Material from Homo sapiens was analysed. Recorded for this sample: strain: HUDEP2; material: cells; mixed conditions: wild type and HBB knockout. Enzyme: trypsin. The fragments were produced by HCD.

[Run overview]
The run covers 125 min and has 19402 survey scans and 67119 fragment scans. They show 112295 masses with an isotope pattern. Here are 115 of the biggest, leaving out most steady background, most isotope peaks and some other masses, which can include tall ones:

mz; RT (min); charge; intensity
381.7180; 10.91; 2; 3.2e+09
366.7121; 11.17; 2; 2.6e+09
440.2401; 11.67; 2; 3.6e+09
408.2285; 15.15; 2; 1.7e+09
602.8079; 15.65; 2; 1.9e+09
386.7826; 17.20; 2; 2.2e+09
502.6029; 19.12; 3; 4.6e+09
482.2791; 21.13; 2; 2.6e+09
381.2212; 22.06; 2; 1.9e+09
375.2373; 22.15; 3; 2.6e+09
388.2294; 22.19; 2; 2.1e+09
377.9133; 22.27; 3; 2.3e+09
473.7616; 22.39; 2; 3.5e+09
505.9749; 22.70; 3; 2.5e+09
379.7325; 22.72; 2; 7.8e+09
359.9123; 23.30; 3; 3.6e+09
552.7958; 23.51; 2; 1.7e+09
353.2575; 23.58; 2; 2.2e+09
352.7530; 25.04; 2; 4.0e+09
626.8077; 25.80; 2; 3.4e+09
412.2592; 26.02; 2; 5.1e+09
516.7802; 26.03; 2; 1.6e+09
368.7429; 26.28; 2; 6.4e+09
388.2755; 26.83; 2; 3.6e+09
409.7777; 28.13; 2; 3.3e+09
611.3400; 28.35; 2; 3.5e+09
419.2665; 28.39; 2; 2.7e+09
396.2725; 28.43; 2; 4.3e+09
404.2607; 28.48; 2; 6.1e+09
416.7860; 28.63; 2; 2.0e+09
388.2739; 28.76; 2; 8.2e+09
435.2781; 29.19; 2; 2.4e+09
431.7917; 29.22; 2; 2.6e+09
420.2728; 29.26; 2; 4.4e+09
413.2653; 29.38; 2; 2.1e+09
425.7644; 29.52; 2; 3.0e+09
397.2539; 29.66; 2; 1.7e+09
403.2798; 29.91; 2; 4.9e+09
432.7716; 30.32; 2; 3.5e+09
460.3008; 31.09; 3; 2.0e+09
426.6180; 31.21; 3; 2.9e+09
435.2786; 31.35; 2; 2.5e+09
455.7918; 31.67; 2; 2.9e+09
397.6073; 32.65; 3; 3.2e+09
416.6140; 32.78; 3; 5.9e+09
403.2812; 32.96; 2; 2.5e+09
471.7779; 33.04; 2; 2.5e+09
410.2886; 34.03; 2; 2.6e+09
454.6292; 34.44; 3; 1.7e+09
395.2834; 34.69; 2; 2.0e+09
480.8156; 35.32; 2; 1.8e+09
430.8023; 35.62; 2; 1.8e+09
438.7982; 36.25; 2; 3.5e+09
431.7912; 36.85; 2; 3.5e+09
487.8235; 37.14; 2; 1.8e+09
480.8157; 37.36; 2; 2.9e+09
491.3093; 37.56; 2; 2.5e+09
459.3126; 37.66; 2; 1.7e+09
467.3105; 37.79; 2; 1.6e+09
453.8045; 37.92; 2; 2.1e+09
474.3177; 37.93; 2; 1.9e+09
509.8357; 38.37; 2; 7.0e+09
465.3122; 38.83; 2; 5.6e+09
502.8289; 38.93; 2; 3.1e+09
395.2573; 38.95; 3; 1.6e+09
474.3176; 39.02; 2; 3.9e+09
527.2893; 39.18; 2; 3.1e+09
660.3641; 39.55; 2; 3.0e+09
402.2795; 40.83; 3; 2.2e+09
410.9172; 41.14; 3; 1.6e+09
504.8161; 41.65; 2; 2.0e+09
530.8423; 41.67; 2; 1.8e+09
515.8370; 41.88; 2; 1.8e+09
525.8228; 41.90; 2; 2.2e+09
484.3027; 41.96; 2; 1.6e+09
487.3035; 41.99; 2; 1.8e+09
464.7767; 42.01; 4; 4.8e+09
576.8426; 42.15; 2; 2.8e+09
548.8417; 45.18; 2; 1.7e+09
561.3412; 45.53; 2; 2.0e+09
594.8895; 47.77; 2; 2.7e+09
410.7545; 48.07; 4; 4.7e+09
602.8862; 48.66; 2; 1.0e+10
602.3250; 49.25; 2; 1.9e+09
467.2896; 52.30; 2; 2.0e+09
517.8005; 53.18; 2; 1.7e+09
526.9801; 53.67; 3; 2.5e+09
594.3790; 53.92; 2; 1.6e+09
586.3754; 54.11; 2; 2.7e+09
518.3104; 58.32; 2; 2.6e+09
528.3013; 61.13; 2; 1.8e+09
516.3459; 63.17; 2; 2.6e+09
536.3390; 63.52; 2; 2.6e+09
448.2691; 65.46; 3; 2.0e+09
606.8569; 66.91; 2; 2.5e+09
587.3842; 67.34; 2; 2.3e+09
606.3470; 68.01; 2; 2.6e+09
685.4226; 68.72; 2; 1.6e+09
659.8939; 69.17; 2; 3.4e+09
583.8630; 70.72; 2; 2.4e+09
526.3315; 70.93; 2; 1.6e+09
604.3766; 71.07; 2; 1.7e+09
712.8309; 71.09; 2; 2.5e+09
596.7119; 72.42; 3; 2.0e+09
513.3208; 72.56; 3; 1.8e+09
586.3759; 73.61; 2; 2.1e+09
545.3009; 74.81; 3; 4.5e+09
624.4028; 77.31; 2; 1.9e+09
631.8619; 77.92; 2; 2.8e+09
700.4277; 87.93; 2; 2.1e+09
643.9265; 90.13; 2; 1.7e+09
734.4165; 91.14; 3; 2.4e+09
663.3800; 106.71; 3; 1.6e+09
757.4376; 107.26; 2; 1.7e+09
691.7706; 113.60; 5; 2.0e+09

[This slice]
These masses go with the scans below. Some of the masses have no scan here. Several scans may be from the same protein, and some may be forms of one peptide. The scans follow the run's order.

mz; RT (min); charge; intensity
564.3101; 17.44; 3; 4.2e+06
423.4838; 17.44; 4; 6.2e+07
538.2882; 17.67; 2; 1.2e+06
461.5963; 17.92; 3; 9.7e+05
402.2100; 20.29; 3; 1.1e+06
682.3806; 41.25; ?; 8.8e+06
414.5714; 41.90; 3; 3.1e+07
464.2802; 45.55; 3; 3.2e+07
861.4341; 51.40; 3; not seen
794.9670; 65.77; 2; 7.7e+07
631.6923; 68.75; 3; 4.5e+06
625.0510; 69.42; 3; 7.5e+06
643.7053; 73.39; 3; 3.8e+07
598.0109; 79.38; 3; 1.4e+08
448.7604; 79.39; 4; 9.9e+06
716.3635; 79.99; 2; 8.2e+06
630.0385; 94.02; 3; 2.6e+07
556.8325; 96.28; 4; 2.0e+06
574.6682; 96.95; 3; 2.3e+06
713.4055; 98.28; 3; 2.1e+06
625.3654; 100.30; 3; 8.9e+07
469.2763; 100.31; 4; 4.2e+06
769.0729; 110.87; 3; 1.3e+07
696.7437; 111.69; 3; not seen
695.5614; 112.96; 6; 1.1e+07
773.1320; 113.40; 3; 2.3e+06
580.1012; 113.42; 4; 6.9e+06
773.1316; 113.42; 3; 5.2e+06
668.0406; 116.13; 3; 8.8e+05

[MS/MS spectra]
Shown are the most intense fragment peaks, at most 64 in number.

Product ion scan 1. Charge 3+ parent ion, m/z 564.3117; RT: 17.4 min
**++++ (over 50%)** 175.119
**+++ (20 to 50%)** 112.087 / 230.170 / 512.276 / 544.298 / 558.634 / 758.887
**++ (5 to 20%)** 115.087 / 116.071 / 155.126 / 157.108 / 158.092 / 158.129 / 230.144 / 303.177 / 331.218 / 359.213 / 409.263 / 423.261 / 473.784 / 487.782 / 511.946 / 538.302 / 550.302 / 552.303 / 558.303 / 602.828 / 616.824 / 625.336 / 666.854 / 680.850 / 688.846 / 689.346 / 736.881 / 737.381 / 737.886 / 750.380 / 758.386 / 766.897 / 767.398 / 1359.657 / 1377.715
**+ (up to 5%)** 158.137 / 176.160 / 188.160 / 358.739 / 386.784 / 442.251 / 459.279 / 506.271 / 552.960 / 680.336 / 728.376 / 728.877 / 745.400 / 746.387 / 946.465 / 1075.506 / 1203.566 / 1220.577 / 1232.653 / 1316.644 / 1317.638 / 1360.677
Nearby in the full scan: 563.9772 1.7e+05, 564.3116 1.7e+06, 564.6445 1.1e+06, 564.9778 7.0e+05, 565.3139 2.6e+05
Putative peptide: (+229.16)-EK(+229.16)EEEEQRR
Confidence in the match: very likely, 85%
Other possibilities: (+229.16)-EK(+229.16)EEEERQR [long shot, 10%]
Peak labels for the leading candidate: 175.119 -> y1, 558.634 -> prec-NH3 3+, 230.170 -> intact tag, 112.087 -> immonium R-NH3, 616.824 -> b6 2+, 552.303 -> b5 2+, 680.850 -> b7 2+, 487.782 -> b4 2+, 158.092 -> y1-NH3, 157.108 -> y1-H2O, 359.213 -> b1, 423.261 -> b3 2+, 666.854 -> y8 2+, 230.144 -> y3 2+, 331.218 -> y2, 558.303 -> prec-H2O 3+, 358.739 -> b2 2+, 442.251 -> y3-NH3, 1232.653 -> b6, 459.279 -> y3

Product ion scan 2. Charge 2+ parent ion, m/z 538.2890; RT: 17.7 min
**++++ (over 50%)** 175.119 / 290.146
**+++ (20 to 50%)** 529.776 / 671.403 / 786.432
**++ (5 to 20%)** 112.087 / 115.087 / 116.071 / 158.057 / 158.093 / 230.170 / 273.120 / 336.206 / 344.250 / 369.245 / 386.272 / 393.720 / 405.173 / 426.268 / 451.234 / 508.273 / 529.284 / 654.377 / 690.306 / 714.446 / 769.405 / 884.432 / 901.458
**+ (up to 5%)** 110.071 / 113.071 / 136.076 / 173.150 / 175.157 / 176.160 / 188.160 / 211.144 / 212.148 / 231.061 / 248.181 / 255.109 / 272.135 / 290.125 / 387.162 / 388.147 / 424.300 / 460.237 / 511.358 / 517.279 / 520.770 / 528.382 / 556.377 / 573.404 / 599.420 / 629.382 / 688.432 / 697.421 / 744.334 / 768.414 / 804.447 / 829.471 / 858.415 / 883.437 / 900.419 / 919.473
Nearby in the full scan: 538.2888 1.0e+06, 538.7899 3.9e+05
Putative peptide: (+229.16)-RGLDDDR
Confidence in the match: near certain, 99%
Peak labels: 175.119 -> y1, 290.146 -> y2, 786.432 -> b5, 529.776 -> prec-NH3 2+, 671.403 -> b4, 769.405 -> b5-NH3, 405.173 -> y3, 230.170 -> intact tag, 654.377 -> b4-NH3, 901.458 -> b6, 158.093 -> y1-NH3, 336.206 -> b4 2+, 112.087 -> immonium R-NH3, 529.284 -> prec-H2O 2+, 273.120 -> y2-NH3, 690.306 -> y6, 386.272 -> b1, 451.234 -> b6 2+, 884.432 -> b6-NH3, 393.720 -> b5 2+, 426.268 -> b2-NH3, 556.377 -> b3, 528.382 -> a3, 768.414 -> b5-H2O, 387.162 -> y3-H2O, 388.147 -> y3-NH3, 231.061 -> int(DD), 272.135 -> y2-H2O

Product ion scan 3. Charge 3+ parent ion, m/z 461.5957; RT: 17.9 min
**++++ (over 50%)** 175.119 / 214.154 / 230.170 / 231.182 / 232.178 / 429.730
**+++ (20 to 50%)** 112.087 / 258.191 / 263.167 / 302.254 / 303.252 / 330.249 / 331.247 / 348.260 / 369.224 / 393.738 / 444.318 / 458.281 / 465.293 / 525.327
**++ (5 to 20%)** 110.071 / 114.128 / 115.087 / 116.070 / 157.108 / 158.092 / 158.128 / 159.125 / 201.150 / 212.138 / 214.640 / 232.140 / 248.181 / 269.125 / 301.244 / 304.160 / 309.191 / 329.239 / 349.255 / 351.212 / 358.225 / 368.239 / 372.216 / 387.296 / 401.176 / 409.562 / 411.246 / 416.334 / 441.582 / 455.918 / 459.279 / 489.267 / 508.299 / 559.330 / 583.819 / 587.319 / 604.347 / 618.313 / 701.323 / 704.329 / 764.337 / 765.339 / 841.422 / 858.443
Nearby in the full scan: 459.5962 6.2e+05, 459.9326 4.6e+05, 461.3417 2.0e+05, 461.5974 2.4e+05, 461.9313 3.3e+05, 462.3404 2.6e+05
Putative peptide: (+229.16)-VEERDPPRR
Confidence in the match: near certain, 99%
Peak labels: 175.119 -> y1, 230.170 -> intact tag, 429.730 -> b5 2+, 263.167 -> y4 2+, 112.087 -> immonium R-NH3, 525.327 -> y4, 458.281 -> b2, 508.299 -> y4-NH3, 372.216 -> b4 2+, 329.239 -> b1, 301.244 -> a1, 158.092 -> y1-NH3, 587.319 -> b3, 841.422 -> b5-NH3, 157.108 -> y1-H2O, 351.212 -> int(PPR), 401.176 -> int(ERD), 455.918 -> prec-NH3 3+, 411.246 -> y3-NH3, 559.330 -> a3, 214.640 -> y3 2+

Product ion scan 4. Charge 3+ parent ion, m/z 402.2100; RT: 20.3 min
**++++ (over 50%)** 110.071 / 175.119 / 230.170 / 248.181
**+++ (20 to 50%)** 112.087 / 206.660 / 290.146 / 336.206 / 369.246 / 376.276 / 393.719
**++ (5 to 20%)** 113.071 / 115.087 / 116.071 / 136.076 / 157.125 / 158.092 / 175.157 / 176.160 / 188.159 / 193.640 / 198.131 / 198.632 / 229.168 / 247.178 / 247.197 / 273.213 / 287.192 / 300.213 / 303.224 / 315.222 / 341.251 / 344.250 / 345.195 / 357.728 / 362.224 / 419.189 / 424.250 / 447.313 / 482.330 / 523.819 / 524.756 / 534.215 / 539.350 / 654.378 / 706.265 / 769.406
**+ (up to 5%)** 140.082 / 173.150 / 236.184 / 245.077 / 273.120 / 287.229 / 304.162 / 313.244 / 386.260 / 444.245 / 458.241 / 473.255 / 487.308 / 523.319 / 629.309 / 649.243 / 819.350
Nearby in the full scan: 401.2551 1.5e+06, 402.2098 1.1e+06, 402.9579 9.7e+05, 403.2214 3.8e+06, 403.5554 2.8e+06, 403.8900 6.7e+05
Putative peptide: (+229.16)-RLGDDEDR
Confidence in the match: near certain, 99%
Peak labels: 230.170 -> intact tag, 175.119 -> y1, 393.719 -> b5 2+, 336.206 -> b4 2+, 112.087 -> immonium R-NH3, 290.146 -> y2, 419.189 -> y3, 158.092 -> y1-NH3, 534.215 -> y4, 193.640 -> b1 2+, 706.265 -> y6, 539.350 -> b3-NH3, 482.330 -> b2-NH3, 654.378 -> b4-NH3, 769.406 -> b5-NH3, 819.350 -> y7, 273.120 -> y2-NH3, 458.241 -> b6 2+, 649.243 -> y5

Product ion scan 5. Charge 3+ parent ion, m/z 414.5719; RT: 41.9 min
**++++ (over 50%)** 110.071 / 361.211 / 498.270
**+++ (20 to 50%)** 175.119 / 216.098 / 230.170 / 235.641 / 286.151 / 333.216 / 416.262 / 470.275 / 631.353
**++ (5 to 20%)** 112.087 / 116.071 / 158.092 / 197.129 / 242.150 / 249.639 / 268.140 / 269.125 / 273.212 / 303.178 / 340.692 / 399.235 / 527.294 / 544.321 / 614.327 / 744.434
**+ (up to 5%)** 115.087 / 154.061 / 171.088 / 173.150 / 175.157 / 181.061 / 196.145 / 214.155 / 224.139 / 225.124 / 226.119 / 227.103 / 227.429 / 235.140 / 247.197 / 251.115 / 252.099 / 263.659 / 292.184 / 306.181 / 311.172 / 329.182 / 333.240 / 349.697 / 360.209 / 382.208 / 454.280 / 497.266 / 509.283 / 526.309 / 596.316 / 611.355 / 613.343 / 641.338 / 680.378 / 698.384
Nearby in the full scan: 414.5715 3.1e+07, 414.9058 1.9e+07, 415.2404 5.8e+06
Putative peptide: (+229.16)-MHLSQIQR
Confidence in the match: near certain, 99%
Peak labels: 361.211 -> b1, 110.071 -> immonium H, 498.270 -> b2, 631.353 -> y5, 230.170 -> intact tag, 175.119 -> y1, 333.216 -> a1, 286.151 -> y2-NH3, 416.262 -> y3, 216.098 -> int(SQ), 249.639 -> b2 2+, 544.321 -> y4, 527.294 -> y4-NH3, 303.178 -> y2, 744.434 -> y6, 242.150 -> int(QI), 158.092 -> y1-NH3, 399.235 -> y3-NH3, 340.692 -> b4-H2O 2+, 614.327 -> y5-NH3, 112.087 -> immonium R-NH3, 680.378 -> b4-H2O, 613.343 -> y5-H2O, 349.697 -> b4 2+, 611.355 -> b3, 214.155 -> int(QI-CO), 329.182 -> int(LSQ), 698.384 -> b4, 311.172 -> int(LSQ-H2O), 526.309 -> y4-H2O, 306.181 -> b3 2+

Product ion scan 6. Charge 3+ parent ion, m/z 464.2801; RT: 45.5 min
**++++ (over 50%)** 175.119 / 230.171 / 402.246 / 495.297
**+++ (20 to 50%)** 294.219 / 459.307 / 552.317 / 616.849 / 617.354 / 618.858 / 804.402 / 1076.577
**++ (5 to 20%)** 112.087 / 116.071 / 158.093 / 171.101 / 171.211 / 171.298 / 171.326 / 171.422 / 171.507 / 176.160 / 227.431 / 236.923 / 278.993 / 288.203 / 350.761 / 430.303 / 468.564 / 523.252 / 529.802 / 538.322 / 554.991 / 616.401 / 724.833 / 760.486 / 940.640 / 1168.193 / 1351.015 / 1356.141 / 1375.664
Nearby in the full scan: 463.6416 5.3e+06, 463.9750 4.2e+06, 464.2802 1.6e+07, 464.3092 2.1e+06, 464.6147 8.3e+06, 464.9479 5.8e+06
Putative peptide: [+229.1629]-K[+229.1629]LC[+71.0371]DNLR
Confidence in the match: very likely, 90%
Peak labels: 495.297 -> b4 2+, 175.119 -> y1, 402.246 -> y3, 230.171 -> intact tag, 552.317 -> b5 2+, 804.402 -> y6, 294.219 -> b1 2+, 158.093 -> y1-NH3, 112.087 -> immonium R-NH3, 288.203 -> y2, 350.761 -> b2 2+

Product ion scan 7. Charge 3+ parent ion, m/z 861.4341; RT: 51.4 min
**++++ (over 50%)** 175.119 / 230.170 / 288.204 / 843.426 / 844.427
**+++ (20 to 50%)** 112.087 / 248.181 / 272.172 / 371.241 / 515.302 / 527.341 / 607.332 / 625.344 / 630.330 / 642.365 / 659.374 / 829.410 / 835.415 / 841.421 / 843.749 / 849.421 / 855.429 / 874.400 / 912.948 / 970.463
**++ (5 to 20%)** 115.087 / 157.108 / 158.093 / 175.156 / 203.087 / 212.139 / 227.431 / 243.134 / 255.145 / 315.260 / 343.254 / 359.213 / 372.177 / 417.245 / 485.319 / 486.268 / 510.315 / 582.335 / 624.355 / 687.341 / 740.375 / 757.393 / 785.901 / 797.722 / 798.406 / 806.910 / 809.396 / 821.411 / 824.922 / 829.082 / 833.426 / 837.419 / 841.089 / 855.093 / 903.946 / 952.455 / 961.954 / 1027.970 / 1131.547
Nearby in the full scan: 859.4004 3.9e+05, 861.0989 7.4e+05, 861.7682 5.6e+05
Putative peptide: (+229.16)-LGDDEDREPSLRPDDDRVPR selected as M+1
Confidence in the match: near certain, 99%
Peak labels: 175.119 -> y1, 230.170 -> intact tag, 874.400 -> b6, 527.341 -> y4, 630.330 -> b4, 272.172 -> y2, 515.302 -> b3, 625.344 -> y5-NH3, 855.429 -> b13 2+, 371.241 -> y3, 642.365 -> y5, 112.087 -> immonium R-NH3, 912.948 -> b14 2+, 970.463 -> b15 2+, 315.260 -> a1, 961.954 -> b15-NH3 2+, 903.946 -> b14-H2O 2+, 158.093 -> y1-NH3, 343.254 -> b1, 510.315 -> y4-NH3, 255.145 -> y2-NH3, 1027.970 -> b16 2+, 952.455 -> y8-NH3, 855.093 -> prec-H2O 3+, 157.108 -> y1-H2O, 806.910 -> b12 2+, 757.393 -> y6, 740.375 -> y6-NH3, 624.355 -> y5-H2O

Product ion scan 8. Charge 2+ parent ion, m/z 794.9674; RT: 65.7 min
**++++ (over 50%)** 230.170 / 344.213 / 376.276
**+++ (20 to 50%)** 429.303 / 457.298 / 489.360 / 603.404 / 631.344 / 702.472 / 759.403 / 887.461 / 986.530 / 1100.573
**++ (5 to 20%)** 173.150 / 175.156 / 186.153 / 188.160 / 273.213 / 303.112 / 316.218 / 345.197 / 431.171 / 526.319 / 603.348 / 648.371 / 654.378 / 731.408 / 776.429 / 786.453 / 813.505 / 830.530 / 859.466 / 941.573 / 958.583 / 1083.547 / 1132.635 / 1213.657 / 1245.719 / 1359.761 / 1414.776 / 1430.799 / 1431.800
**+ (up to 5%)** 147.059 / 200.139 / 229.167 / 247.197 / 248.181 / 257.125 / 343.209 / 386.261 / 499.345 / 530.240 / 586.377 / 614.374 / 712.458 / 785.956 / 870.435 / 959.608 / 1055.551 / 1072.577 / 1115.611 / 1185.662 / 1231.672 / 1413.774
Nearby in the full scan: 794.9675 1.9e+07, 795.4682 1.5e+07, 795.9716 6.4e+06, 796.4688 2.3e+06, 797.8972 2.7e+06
Putative peptide: [+229.1629]-NIC[+71.0371]QQVNIK[+229.1629]
Confidence in the match: very likely, 90%
Peak labels: 230.170 -> intact tag, 344.213 -> b1, 376.276 -> y1, 887.461 -> b5, 603.404 -> y3, 457.298 -> b2, 429.303 -> a2, 759.403 -> b4, 631.344 -> b3, 1100.573 -> b7, 702.472 -> y4, 986.530 -> b6, 489.360 -> y2, 316.218 -> a1, 1132.635 -> y7, 859.466 -> a5, 830.530 -> y5, 786.453 -> prec-NH3 2+, 603.348 -> a3, 731.408 -> a4, 1213.657 -> b8, 958.583 -> y6, 303.112 -> int(C[+71.0371]Q), 431.171 -> int(C[+71.0371]QQ), 813.505 -> y5-NH3, 1245.719 -> y8, 1083.547 -> b7-NH3, 1072.577 -> a7, 530.240 -> int(C[+71.0371]QQV), 586.377 -> y3-NH3, 870.435 -> b5-NH3, 1115.611 -> y7-NH3, 257.125 -> int(QQ), 1185.662 -> a8, 785.956 -> prec-H2O 2+

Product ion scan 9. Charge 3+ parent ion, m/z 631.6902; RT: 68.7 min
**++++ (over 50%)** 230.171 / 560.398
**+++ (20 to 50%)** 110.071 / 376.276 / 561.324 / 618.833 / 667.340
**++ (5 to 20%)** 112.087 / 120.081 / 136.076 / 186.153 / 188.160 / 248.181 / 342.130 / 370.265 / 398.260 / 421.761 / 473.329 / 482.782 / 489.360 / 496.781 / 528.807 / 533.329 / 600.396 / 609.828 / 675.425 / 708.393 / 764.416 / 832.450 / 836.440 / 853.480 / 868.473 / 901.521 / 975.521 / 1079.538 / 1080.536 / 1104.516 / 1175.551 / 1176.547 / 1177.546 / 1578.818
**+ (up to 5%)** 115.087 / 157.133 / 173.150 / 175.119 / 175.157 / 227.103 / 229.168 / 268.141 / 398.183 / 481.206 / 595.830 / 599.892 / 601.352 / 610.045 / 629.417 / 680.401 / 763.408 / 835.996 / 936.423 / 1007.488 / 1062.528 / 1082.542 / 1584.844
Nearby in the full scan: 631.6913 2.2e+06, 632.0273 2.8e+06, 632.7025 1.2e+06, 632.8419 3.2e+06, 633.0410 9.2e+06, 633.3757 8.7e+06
Putative peptide: (+229.16)-PAYFQRPEN(+0.98)ALK(+229.16)
Confidence in the match: very likely, 90%
Peak labels: 230.171 -> intact tag, 560.398 -> y3, 376.276 -> y1, 667.340 -> b9 2+, 561.324 -> b3, 120.081 -> immonium F, 398.260 -> b2, 489.360 -> y2, 675.425 -> y4, 708.393 -> b4, 136.076 -> immonium Y, 901.521 -> y6, 496.781 -> b6 2+, 609.828 -> b8 2+, 370.265 -> a2, 533.329 -> a3, 112.087 -> immonium R-NH3, 975.521 -> b6-NH3, 342.130 -> int(PEN(+0.98)), 680.401 -> a4, 227.103 -> int(PE)

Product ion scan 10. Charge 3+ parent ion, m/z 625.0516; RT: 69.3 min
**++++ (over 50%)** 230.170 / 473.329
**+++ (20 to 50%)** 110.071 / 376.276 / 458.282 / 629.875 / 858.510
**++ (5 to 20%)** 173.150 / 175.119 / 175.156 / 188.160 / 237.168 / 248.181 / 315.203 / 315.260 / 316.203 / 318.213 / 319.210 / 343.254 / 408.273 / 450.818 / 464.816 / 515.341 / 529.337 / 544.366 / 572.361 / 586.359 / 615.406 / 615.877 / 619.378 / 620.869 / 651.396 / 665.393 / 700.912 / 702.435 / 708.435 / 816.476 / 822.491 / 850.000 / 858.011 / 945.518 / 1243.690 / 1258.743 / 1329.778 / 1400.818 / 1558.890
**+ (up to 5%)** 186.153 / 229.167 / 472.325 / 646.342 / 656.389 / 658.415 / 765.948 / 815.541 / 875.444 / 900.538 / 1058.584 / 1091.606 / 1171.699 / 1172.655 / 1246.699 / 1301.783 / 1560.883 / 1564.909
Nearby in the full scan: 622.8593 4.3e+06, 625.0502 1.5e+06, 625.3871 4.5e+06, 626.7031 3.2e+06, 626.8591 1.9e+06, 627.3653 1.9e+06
Putative peptide: (+229.16)-LDK(+229.16)LENSAAPK(+229.16)
Confidence in the match: near certain, 99%
Peak labels: 230.170 -> intact tag, 473.329 -> y2, 458.282 -> b2, 376.276 -> y1, 629.875 -> b7 2+, 665.393 -> b8 2+, 544.366 -> y3, 529.337 -> b5 2+, 586.359 -> b6 2+, 708.435 -> y9 2+, 700.912 -> b9 2+, 343.254 -> b1, 816.476 -> y6, 615.406 -> y4, 408.273 -> b3 2+, 702.435 -> y5, 464.816 -> b4 2+, 1258.743 -> b7, 1329.778 -> b8, 315.260 -> a1, 237.168 -> y2 2+, 945.518 -> y7, 620.869 -> b7-H2O 2+, 619.378 -> prec-NH3 3+, 1400.818 -> b9, 656.389 -> b8-H2O 2+, 765.948 -> y10 2+, 815.541 -> b3, 1301.783 -> a8

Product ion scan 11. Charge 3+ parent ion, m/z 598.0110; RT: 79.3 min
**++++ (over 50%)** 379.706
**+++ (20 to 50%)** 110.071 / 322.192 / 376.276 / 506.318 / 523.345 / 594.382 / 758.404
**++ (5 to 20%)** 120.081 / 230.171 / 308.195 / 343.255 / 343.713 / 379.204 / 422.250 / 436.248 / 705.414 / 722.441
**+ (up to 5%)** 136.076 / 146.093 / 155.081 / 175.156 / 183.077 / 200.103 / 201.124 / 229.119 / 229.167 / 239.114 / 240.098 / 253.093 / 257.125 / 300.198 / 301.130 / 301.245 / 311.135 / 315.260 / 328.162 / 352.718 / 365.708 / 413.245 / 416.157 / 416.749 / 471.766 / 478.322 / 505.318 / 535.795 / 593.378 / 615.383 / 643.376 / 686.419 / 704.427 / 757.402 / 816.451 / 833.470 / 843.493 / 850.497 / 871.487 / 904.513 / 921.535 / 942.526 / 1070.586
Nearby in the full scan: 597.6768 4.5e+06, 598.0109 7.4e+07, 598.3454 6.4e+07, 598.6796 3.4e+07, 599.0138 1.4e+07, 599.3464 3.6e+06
Putative peptide: (+229.16)-LYHDIAQQAFK(+229.16)
Confidence in the match: near certain, 99%
Peak labels: 379.706 -> b4 2+, 758.404 -> b4, 110.071 -> immonium H, 506.318 -> b2, 322.192 -> b3 2+, 523.345 -> y2, 376.276 -> y1, 594.382 -> y3, 230.171 -> intact tag, 343.255 -> b1, 436.248 -> b5 2+, 722.441 -> y4, 120.081 -> immonium F, 705.414 -> y4-NH3, 833.470 -> y5-NH3, 643.376 -> b3, 471.766 -> b6 2+, 871.487 -> b5, 253.093 -> int(HD), 942.526 -> b6, 200.103 -> int(AQ), 315.260 -> a1, 478.322 -> a2, 201.124 -> int(DI-CO), 921.535 -> y6, 850.497 -> y5, 615.383 -> a3, 843.493 -> a5, 416.157 -> int(YHD), 704.427 -> y4-H2O, 535.795 -> b7 2+, 328.162 -> int(AQQ), 136.076 -> immonium Y, 301.130 -> int(YH), 257.125 -> int(QQ), 904.513 -> y6-NH3, 229.119 -> int(DI), 1070.586 -> b7

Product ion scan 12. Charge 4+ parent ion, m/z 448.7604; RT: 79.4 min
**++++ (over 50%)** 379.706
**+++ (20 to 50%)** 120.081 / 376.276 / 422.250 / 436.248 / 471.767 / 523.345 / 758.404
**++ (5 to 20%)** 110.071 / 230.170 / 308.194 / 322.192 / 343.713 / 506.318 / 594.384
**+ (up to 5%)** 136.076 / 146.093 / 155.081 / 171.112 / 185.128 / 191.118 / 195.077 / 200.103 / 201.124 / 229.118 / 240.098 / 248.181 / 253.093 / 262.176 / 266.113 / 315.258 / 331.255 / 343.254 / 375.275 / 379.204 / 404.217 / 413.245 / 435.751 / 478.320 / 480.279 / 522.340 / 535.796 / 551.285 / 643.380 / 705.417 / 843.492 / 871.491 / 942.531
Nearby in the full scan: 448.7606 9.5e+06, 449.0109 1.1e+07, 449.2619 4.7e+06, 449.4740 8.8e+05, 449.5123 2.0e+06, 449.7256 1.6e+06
Same neutral mass as scan 11, in a different charge state and at about the same time. The peaks in common include scan 11's b5, b5 2+, b6, b6 2+, b7 2+, y1, y2 and y3.
Putative peptide: (+229.16)-LYHDIAQQAFK(+229.16)
Confidence in the match: near certain, 99%
Peak labels: 379.706 -> b4 2+, 120.081 -> immonium F, 376.276 -> y1, 523.345 -> y2, 436.248 -> b5 2+, 471.767 -> b6 2+, 758.404 -> b4, 322.192 -> b3 2+, 110.071 -> immonium H, 230.170 -> intact tag, 506.318 -> b2, 594.384 -> y3, 343.254 -> b1, 942.531 -> b6, 643.380 -> b3, 535.796 -> b7 2+, 871.491 -> b5, 200.103 -> int(AQ), 201.124 -> int(DI-CO), 253.093 -> int(HD), 262.176 -> y2 2+, 229.118 -> int(DI), 315.258 -> a1, 843.492 -> a5, 136.076 -> immonium Y, 185.128 -> int(IA), 478.320 -> a2, 705.417 -> y4-NH3

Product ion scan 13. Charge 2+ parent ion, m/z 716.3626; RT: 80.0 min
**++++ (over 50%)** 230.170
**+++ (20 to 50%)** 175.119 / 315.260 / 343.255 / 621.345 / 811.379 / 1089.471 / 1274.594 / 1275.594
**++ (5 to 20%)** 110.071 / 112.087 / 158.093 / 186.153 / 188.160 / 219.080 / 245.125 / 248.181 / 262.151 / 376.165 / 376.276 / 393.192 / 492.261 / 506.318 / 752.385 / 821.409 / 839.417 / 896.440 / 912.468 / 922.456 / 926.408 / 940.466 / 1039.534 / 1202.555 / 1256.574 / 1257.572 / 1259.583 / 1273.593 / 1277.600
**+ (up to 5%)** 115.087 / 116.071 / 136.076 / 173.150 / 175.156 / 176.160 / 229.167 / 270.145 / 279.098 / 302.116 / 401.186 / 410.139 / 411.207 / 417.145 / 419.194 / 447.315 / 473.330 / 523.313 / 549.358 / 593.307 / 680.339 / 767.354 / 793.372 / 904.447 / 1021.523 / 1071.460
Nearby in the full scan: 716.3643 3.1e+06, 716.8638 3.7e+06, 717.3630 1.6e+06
Putative peptide: (+229.16)-IYDMSTVMSR
Confidence in the match: near certain, 99%
Peak labels: 230.170 -> intact tag, 811.379 -> y7, 621.345 -> b3, 175.119 -> y1, 315.260 -> a1, 1089.471 -> y9, 343.255 -> b1, 922.456 -> b6-H2O, 940.466 -> b6, 839.417 -> b5, 245.125 -> y2-NH3, 752.385 -> b4, 158.093 -> y1-NH3, 376.165 -> y3-NH3, 926.408 -> y8, 112.087 -> immonium R-NH3, 506.318 -> b2, 821.409 -> b5-H2O, 912.468 -> a6, 219.080 -> int(MS), 393.192 -> y3, 262.151 -> y2, 1039.534 -> b7, 492.261 -> y4, 136.076 -> immonium Y, 680.339 -> y6, 1021.523 -> b7-H2O, 793.372 -> y7-H2O, 279.098 -> int(YD), 410.139 -> int(YDM), 593.307 -> y5, 419.194 -> int(MSTV), 1071.460 -> y9-H2O

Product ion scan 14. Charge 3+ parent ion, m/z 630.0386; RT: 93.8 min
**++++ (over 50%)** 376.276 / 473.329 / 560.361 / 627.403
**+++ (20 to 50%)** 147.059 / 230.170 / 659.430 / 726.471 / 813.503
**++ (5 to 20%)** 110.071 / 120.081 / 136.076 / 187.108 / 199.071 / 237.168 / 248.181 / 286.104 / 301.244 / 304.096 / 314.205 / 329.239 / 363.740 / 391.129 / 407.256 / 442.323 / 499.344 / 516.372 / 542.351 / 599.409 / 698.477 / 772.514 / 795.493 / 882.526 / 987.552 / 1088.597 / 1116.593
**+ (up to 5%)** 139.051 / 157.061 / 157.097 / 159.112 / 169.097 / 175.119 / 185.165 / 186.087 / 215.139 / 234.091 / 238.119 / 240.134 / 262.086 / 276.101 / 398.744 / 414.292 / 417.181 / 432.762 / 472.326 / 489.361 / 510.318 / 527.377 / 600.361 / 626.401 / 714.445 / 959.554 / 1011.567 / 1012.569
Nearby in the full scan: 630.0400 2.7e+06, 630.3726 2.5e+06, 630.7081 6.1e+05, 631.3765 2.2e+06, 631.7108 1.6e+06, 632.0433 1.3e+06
Putative peptide: [+229.1629]-VLGQVSC[+71.0371]ELVSPK[+229.1629]
Confidence in the match: very likely, 90%
Peak labels: 473.329 -> y2, 627.403 -> b4, 376.276 -> y1, 560.361 -> y3, 230.170 -> intact tag, 726.471 -> b5, 813.503 -> b6, 659.430 -> y4, 1116.593 -> b8, 499.344 -> b3, 442.323 -> b2, 237.168 -> y2 2+, 329.239 -> b1, 795.493 -> b6-H2O, 599.409 -> a4, 304.096 -> int(C[+71.0371]E), 1088.597 -> a8, 772.514 -> y5, 698.477 -> a5, 987.552 -> b7, 542.351 -> y3-H2O, 301.244 -> a1, 187.108 -> int(VS), 391.129 -> int(SC[+71.0371]E), 276.101 -> int(C[+71.0371]E-CO), 262.086 -> int(SC[+71.0371]), 959.554 -> a7, 169.097 -> int(VS-H2O), 234.091 -> int(SC[+71.0371]-CO), 159.112 -> int(VS-CO), 417.181 -> int(C[+71.0371]EL), 186.087 -> int(GQ)

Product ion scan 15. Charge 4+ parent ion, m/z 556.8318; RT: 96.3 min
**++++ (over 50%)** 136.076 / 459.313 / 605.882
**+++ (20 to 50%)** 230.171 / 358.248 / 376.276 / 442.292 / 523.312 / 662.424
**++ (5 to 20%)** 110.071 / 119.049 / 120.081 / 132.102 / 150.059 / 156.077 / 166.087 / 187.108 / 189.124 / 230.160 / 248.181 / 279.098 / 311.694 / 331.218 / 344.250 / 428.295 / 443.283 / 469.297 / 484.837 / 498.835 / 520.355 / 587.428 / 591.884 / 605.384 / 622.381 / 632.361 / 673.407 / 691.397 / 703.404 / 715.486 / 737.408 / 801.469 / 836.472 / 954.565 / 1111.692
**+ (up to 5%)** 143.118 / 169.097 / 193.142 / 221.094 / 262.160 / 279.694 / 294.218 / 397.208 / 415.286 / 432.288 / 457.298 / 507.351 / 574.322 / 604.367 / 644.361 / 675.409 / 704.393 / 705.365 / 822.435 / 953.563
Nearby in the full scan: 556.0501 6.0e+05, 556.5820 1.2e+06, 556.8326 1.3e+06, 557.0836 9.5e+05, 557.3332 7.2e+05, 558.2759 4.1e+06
Putative peptide: (+229.16)-K(+229.16)QPALDVLYDVM(+15.99)K(+229.16) selected as M+1
Confidence in the match: near certain, 99%
Peak labels: 136.076 -> immonium Y, 605.882 -> b7 2+, 459.313 -> y2-CH4SO, 376.276 -> y1, 442.292 -> b4 2+, 523.312 -> y2, 230.171 -> intact tag, 358.248 -> b2 2+, 662.424 -> b8 2+, 498.835 -> b5 2+, 673.407 -> y4-CH4SO, 801.469 -> b10 2+, 230.160 -> y2-CH4SO 2+, 279.098 -> int(YD), 1111.692 -> b6, 587.428 -> b1, 836.472 -> y5-CH4SO, 715.486 -> b2, 311.694 -> y3 2+, 622.381 -> y3, 737.408 -> y4, 262.160 -> y2 2+, 279.694 -> y3-CH4SO 2+, 397.208 -> int(PALD), 604.367 -> y3-H2O, 294.218 -> b1 2+, 169.097 -> int(PA)

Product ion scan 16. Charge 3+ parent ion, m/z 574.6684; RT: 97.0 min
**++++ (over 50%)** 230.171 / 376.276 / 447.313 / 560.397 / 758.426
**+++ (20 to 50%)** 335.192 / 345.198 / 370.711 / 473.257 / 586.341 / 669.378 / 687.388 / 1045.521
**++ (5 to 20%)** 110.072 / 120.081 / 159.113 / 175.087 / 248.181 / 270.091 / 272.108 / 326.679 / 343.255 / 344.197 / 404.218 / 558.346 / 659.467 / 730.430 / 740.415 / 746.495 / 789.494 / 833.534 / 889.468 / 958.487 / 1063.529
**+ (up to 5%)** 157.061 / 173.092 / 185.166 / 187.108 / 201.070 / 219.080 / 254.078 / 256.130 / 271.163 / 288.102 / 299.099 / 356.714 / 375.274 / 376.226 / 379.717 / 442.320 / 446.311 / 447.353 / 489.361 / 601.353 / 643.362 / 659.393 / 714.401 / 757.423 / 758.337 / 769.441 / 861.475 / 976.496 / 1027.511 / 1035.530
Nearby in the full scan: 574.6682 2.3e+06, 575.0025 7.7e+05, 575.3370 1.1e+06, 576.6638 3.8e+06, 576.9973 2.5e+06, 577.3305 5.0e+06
Putative peptide: (+229.16)-N(+0.98)QLTAMSSVLAK(+229.16)
Confidence in the match: near certain, 99%
Peak labels: 447.313 -> y2, 758.426 -> b5, 376.276 -> y1, 560.397 -> y3, 230.171 -> intact tag, 345.198 -> b1, 473.257 -> b2, 687.388 -> b4, 669.378 -> b4-H2O, 586.341 -> b3, 1045.521 -> b8-H2O, 730.430 -> a5, 889.468 -> b6, 659.467 -> y4, 740.415 -> b5-H2O, 1063.529 -> b8, 746.495 -> y5, 159.113 -> int(SV-CO), 833.534 -> y6, 558.346 -> a3, 958.487 -> b7-H2O, 659.393 -> a4, 187.108 -> int(SV), 976.496 -> b7, 219.080 -> int(MS), 201.070 -> int(MS-H2O), 1035.530 -> a8, 173.092 -> int(TA), 861.475 -> a6

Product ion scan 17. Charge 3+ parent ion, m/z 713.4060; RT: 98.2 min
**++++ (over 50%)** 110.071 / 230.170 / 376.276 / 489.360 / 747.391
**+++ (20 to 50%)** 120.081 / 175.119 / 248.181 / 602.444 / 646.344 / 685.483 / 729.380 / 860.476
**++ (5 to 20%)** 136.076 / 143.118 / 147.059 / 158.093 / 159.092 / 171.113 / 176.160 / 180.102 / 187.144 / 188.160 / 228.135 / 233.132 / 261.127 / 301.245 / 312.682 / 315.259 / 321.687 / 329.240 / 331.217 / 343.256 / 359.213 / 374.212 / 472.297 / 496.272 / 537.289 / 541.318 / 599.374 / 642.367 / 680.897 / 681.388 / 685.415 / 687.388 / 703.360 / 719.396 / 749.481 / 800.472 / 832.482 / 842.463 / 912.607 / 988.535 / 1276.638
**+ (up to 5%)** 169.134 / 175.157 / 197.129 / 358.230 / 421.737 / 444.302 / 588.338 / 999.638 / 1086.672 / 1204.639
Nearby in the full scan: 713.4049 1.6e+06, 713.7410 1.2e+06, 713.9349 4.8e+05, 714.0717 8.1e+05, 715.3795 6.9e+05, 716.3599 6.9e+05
Putative peptide: [+229.1629]-EIC[+71.0371]TIQSSGGIM[+15.9949]LLK[+229.1629]
Confidence in the match: very likely, 90%
Peak labels: 230.170 -> intact tag, 376.276 -> y1, 489.360 -> y2, 747.391 -> b4, 860.476 -> b5, 685.483 -> y4-CH4SO, 602.444 -> y3, 646.344 -> b3, 729.380 -> b4-H2O, 359.213 -> b1, 472.297 -> b2, 988.535 -> b6, 719.396 -> a4, 749.481 -> y4, 1276.638 -> b10, 374.212 -> int(IM[+15.9949]L), 832.482 -> a5, 842.463 -> b5-H2O, 912.607 -> y7-CH4SO, 331.217 -> a1, 228.135 -> int(GGI), 1086.672 -> y9-CH4SO, 999.638 -> y8-CH4SO, 444.302 -> a2

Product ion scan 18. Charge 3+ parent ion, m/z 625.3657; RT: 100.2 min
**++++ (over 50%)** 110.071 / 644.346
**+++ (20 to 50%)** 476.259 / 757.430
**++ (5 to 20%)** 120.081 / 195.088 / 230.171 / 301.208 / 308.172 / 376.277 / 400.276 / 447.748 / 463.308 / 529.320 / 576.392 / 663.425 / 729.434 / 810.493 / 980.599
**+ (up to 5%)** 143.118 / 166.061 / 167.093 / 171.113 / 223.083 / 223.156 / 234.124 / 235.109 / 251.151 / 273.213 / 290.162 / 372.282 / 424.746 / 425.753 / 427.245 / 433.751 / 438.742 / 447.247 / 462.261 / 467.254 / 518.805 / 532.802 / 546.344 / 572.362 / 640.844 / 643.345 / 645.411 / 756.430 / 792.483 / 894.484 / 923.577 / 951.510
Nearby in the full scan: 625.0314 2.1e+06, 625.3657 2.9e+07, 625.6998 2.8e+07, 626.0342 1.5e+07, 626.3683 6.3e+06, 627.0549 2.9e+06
Putative peptide: (+229.16)-AVEDIHGLFSLSK(+229.16)
Confidence in the match: near certain, 99%
Peak labels: 110.071 -> immonium H, 644.346 -> b4, 757.430 -> b5, 476.259 -> b7 2+, 463.308 -> y2, 447.748 -> b6 2+, 663.425 -> y4, 230.171 -> intact tag, 810.493 -> y5, 576.392 -> y3, 195.088 -> int(HG), 980.599 -> y7, 376.277 -> y1, 308.172 -> int(IHG), 120.081 -> immonium F, 529.320 -> b3, 301.208 -> b1, 729.434 -> a5, 400.276 -> b2, 251.151 -> int(IH), 923.577 -> y6, 532.802 -> b8 2+, 167.093 -> int(HG-CO), 438.742 -> b6-H2O 2+, 273.213 -> a1, 143.118 -> int(GL-CO), 372.282 -> a2, 792.483 -> y5-H2O, 640.844 -> b10-H2O 2+, 951.510 -> b7, 223.156 -> y2-H2O 2+, 235.109 -> int(FS), 645.411 -> y4-H2O, 894.484 -> b6, 467.254 -> b7-H2O 2+, 171.113 -> int(GL)

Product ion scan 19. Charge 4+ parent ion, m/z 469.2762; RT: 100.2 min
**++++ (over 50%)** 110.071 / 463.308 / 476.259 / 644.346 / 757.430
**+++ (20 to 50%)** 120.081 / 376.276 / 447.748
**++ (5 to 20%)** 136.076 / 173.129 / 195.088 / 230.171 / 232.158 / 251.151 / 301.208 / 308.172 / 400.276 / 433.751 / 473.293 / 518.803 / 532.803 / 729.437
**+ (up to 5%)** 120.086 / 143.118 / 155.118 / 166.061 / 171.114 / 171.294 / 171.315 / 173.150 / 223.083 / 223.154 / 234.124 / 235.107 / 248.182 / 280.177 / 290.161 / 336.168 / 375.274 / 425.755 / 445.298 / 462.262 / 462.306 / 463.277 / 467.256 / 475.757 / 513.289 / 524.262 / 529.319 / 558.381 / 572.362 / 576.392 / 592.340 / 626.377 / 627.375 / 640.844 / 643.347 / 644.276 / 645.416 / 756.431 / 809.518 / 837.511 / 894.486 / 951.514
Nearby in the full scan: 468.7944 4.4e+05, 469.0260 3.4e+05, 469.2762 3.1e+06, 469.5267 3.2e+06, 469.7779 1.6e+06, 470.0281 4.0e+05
Same neutral mass as scan 18, in a different charge state and at about the same time. Shared peaks include that scan's b6, b6 2+, b7, b7 2+, b8 2+, y1, y2 and y3.
Putative peptide: (+229.16)-AVEDIHGLFSLSK(+229.16)
Confidence in the match: near certain, 99%
Peak labels: 110.071 -> immonium H, 463.308 -> y2, 644.346 -> b4, 476.259 -> b7 2+, 757.430 -> b5, 447.748 -> b6 2+, 376.276 -> y1, 120.081 -> immonium F, 230.171 -> intact tag, 195.088 -> int(HG), 308.172 -> int(IHG), 532.803 -> b8 2+, 400.276 -> b2, 301.208 -> b1, 251.151 -> int(IH), 232.158 -> y2 2+, 729.437 -> a5, 529.319 -> b3, 640.844 -> b10-H2O 2+, 576.392 -> y3, 445.298 -> y2-H2O, 645.416 -> y4-H2O, 235.107 -> int(FS), 467.256 -> b7-H2O 2+, 143.118 -> int(GL-CO), 558.381 -> y3-H2O, 894.486 -> b6, 223.154 -> y2-H2O 2+, 171.114 -> int(GL), 951.514 -> b7

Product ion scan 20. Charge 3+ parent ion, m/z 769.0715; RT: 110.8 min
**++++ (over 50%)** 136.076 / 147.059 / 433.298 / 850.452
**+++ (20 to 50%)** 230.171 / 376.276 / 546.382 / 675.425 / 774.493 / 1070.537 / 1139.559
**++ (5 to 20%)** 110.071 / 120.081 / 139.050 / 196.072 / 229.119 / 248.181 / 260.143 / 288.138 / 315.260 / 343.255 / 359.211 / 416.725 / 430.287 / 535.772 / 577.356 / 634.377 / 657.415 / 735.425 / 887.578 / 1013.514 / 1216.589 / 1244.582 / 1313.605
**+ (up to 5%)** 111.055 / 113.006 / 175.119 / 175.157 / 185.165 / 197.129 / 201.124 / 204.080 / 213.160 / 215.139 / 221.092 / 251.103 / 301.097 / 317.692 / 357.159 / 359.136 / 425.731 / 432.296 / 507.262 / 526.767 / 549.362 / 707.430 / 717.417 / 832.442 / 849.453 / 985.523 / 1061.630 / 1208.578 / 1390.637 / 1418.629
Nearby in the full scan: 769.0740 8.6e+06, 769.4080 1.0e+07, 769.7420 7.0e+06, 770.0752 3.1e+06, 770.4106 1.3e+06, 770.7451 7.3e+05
Putative peptide: [+229.1629]-ISFGTDYGC[+71.0371]C[+71.0371]IVELGK[+229.1629]
Confidence in the match: very likely, 90%
Peak labels: 433.298 -> y2, 850.452 -> b6, 136.076 -> immonium Y, 230.171 -> intact tag, 546.382 -> y3, 675.425 -> y4, 774.493 -> y5, 1070.537 -> b8, 376.276 -> y1, 1013.514 -> b7, 343.255 -> b1, 430.287 -> b2, 634.377 -> b4, 577.356 -> b3, 260.143 -> int(C[+71.0371]I-CO), 735.425 -> b5, 1216.589 -> a9, 1244.582 -> b9, 120.081 -> immonium F, 887.578 -> y6, 657.415 -> y4-H2O, 229.119 -> int(VE), 315.260 -> a1, 288.138 -> int(C[+71.0371]I), 201.124 -> int(VE-CO), 832.442 -> b6-H2O, 185.165 -> int(IV-CO), 1390.637 -> a10, 221.092 -> int(YG), 213.160 -> int(IV), 985.523 -> a7, 1418.629 -> b10, 707.430 -> a5, 549.362 -> a3, 1061.630 -> y7, 717.417 -> b5-H2O

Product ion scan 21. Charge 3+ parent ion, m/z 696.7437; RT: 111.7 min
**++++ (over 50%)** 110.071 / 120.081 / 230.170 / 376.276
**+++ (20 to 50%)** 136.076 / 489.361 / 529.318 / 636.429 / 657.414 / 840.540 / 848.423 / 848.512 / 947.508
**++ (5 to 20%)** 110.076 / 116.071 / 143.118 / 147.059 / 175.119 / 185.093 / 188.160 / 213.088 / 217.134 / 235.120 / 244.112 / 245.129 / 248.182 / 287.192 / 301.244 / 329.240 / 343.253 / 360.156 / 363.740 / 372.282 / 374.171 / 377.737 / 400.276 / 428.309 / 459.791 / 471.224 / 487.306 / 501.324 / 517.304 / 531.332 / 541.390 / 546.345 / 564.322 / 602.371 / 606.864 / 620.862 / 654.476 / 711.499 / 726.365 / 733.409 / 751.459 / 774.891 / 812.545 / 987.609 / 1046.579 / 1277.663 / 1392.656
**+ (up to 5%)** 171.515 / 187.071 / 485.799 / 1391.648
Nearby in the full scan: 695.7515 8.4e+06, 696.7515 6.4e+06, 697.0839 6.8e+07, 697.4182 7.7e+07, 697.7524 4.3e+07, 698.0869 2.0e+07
Putative peptide: GIEK(+229.16)PPFELPDFIK(+229.16)
Confidence in the match: near certain, 99%
Peak labels: 230.170 -> intact tag, 120.081 -> immonium F, 376.276 -> y1, 657.414 -> b4, 636.429 -> y3, 848.512 -> y5, 489.361 -> y2, 751.459 -> y4, 471.224 -> int(PPFE), 377.737 -> b5 2+, 374.171 -> int(PFE), 360.156 -> int(PDF), 143.118 -> a2, 564.322 -> b8 2+, 620.862 -> b9 2+

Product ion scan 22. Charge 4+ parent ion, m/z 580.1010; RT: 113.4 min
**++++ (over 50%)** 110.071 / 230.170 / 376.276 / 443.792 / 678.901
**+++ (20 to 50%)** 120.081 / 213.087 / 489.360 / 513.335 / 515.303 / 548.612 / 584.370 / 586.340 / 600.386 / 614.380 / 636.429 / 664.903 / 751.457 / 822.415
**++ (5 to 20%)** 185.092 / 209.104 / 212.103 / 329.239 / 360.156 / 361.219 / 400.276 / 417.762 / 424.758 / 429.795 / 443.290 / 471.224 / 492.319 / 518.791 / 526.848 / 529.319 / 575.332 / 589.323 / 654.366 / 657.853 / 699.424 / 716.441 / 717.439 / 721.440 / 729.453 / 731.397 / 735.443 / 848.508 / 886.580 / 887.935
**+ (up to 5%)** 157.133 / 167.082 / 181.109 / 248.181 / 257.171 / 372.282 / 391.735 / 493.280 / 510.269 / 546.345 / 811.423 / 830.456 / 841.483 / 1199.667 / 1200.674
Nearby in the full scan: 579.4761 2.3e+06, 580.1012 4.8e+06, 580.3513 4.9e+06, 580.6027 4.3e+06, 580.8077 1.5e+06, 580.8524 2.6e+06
Compared with scan 21, this peptide measures about 229.17 Da heavier. Recurring here: that scan's y1, y2, y3, y4 and y5. Shifted by that mass, divided by the ion's charge: that scan's b4 to 886.580, b5 2+ to 492.319, b8 2+ to 678.901, b9 2+ to 735.443.
Putative peptide: (+229.16)-GIEK(+229.16)PPFELPDFIK(+229.16)
Confidence in the match: near certain, 99%
Peak labels: 376.276 -> y1, 443.792 -> b4 2+, 678.901 -> b8 2+, 230.170 -> intact tag, 213.087 -> int(PD), 489.360 -> y2, 120.081 -> immonium F, 636.429 -> y3, 614.380 -> b7 2+, 751.457 -> y4, 848.508 -> y5, 185.092 -> int(PD-CO), 492.319 -> b5 2+, 529.319 -> b3, 471.224 -> int(PPFE), 360.156 -> int(PDF), 400.276 -> b2, 735.443 -> b9 2+, 424.758 -> y5 2+, 886.580 -> b4, 841.483 -> b11 2+, 372.282 -> a2

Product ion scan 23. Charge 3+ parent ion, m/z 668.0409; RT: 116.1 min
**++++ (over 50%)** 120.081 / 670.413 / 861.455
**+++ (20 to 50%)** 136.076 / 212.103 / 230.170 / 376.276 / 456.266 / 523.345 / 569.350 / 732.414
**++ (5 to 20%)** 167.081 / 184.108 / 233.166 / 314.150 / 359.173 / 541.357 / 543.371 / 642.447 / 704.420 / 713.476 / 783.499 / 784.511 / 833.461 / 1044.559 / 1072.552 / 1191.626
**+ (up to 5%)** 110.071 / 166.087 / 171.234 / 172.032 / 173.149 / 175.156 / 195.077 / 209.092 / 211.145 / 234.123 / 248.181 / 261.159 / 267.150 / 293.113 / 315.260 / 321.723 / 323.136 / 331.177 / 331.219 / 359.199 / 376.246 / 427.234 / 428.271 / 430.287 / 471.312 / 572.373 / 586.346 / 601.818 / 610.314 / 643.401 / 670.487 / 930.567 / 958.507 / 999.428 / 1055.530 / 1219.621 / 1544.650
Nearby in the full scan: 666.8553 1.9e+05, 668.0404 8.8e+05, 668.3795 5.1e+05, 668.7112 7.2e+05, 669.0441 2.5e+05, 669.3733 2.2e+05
Putative peptide: (+229.16)-PEIYEPNFIFFK(+229.16)
Confidence in the match: near certain, 99%
Peak labels: 120.081 -> immonium F, 861.455 -> b5, 670.413 -> y3, 523.345 -> y2, 569.350 -> b3, 376.276 -> y1, 212.103 -> int(PN), 230.170 -> intact tag, 732.414 -> b4, 456.266 -> b2, 136.076 -> immonium Y, 1072.552 -> b7, 833.461 -> a5, 359.173 -> int(PNF), 541.357 -> a3, 783.499 -> y4, 233.166 -> int(FI-CO), 184.108 -> int(PN-CO), 1044.559 -> a7, 704.420 -> a4, 1191.626 -> a8, 1219.621 -> b8, 428.271 -> a2, 958.507 -> b6, 293.113 -> int(YE), 930.567 -> y5, 261.159 -> int(FI), 1055.530 -> b7-NH3

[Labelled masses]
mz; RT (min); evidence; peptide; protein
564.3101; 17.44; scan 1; (+229.16)-EK(+229.16)EEEEQRR; EIF3A
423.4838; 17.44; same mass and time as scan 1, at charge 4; (+229.16)-EK(+229.16)EEEEQRR; EIF3A
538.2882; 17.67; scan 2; (+229.16)-RGLDDDR; EIF3A
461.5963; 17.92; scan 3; (+229.16)-VEERDPPRR; EIF3A
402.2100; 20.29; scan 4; (+229.16)-RLGDDEDR; EIF3A
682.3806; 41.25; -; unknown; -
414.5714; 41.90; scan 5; (+229.16)-MHLSQIQR; EIF3A
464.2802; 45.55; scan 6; [+229.1629]-K[+229.1629]LC[+71.0371]DNLR; EIF3A
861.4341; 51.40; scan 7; (+229.16)-LGDDEDREPSLRPDDDRVPR selected as M+1; EIF3A
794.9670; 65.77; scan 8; [+229.1629]-NIC[+71.0371]QQVNIK[+229.1629]; EIF3A
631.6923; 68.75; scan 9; (+229.16)-PAYFQRPEN(+0.98)ALK(+229.16); EIF3A
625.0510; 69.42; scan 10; (+229.16)-LDK(+229.16)LENSAAPK(+229.16); SF3B2
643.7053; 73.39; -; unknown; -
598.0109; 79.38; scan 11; (+229.16)-LYHDIAQQAFK(+229.16); EIF3A
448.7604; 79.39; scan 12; (+229.16)-LYHDIAQQAFK(+229.16); EIF3A
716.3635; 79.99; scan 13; (+229.16)-IYDMSTVMSR; SF3B2
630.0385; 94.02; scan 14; [+229.1629]-VLGQVSC[+71.0371]ELVSPK[+229.1629]; EXOSC9
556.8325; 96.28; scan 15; (+229.16)-K(+229.16)QPALDVLYDVM(+15.99)K(+229.16) selected as M+1; EIF3A
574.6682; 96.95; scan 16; (+229.16)-N(+0.98)QLTAMSSVLAK(+229.16); EIF3A
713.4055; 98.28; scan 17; [+229.1629]-EIC[+71.0371]TIQSSGGIM[+15.9949]LLK[+229.1629]; EXOSC9
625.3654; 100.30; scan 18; (+229.16)-AVEDIHGLFSLSK(+229.16); EIF3A
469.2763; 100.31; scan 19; (+229.16)-AVEDIHGLFSLSK(+229.16); EIF3A
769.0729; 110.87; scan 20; [+229.1629]-ISFGTDYGC[+71.0371]C[+71.0371]IVELGK[+229.1629]; EXOSC9
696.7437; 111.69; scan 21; GIEK(+229.16)PPFELPDFIK(+229.16); SF3B2
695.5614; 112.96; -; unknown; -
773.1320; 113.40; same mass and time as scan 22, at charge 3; (+229.16)-GIEK(+229.16)PPFELPDFIK(+229.16); SF3B2
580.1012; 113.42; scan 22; (+229.16)-GIEK(+229.16)PPFELPDFIK(+229.16); SF3B2
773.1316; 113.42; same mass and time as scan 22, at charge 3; (+229.16)-GIEK(+229.16)PPFELPDFIK(+229.16); SF3B2
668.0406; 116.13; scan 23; (+229.16)-PEIYEPNFIFFK(+229.16); SF3B2

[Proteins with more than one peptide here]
- Scans 1, 2, 3, 4, 5, 6, 7, 8, 9, 11, 12, 15, 16, 18 and 19: 13 peptides of Eukaryotic translation initiation factor 3 subunit A (EIF3A, Q14152). These scans cover residues 2-13, 24-36, 76-84, 173-183, 196-210, 252-264, 521-532, 809-817, 939-959, 1071-1077 and 1321-1329 of its 1382 residues.
- Scans 10, 13, 21, 22 and 23: 4 peptides of Splicing factor 3B subunit 2 (SF3B2, Q13435). These scans cover residues 376-387, 410-420, 516-529 and 805-814 of its 895 residues.
- Scans 14, 17 and 20: 3 peptides of Exosome complex component RRP45 (EXOSC9, Q06265). These scans cover residues 37-52, 55-67 and 230-244 of its 439 residues.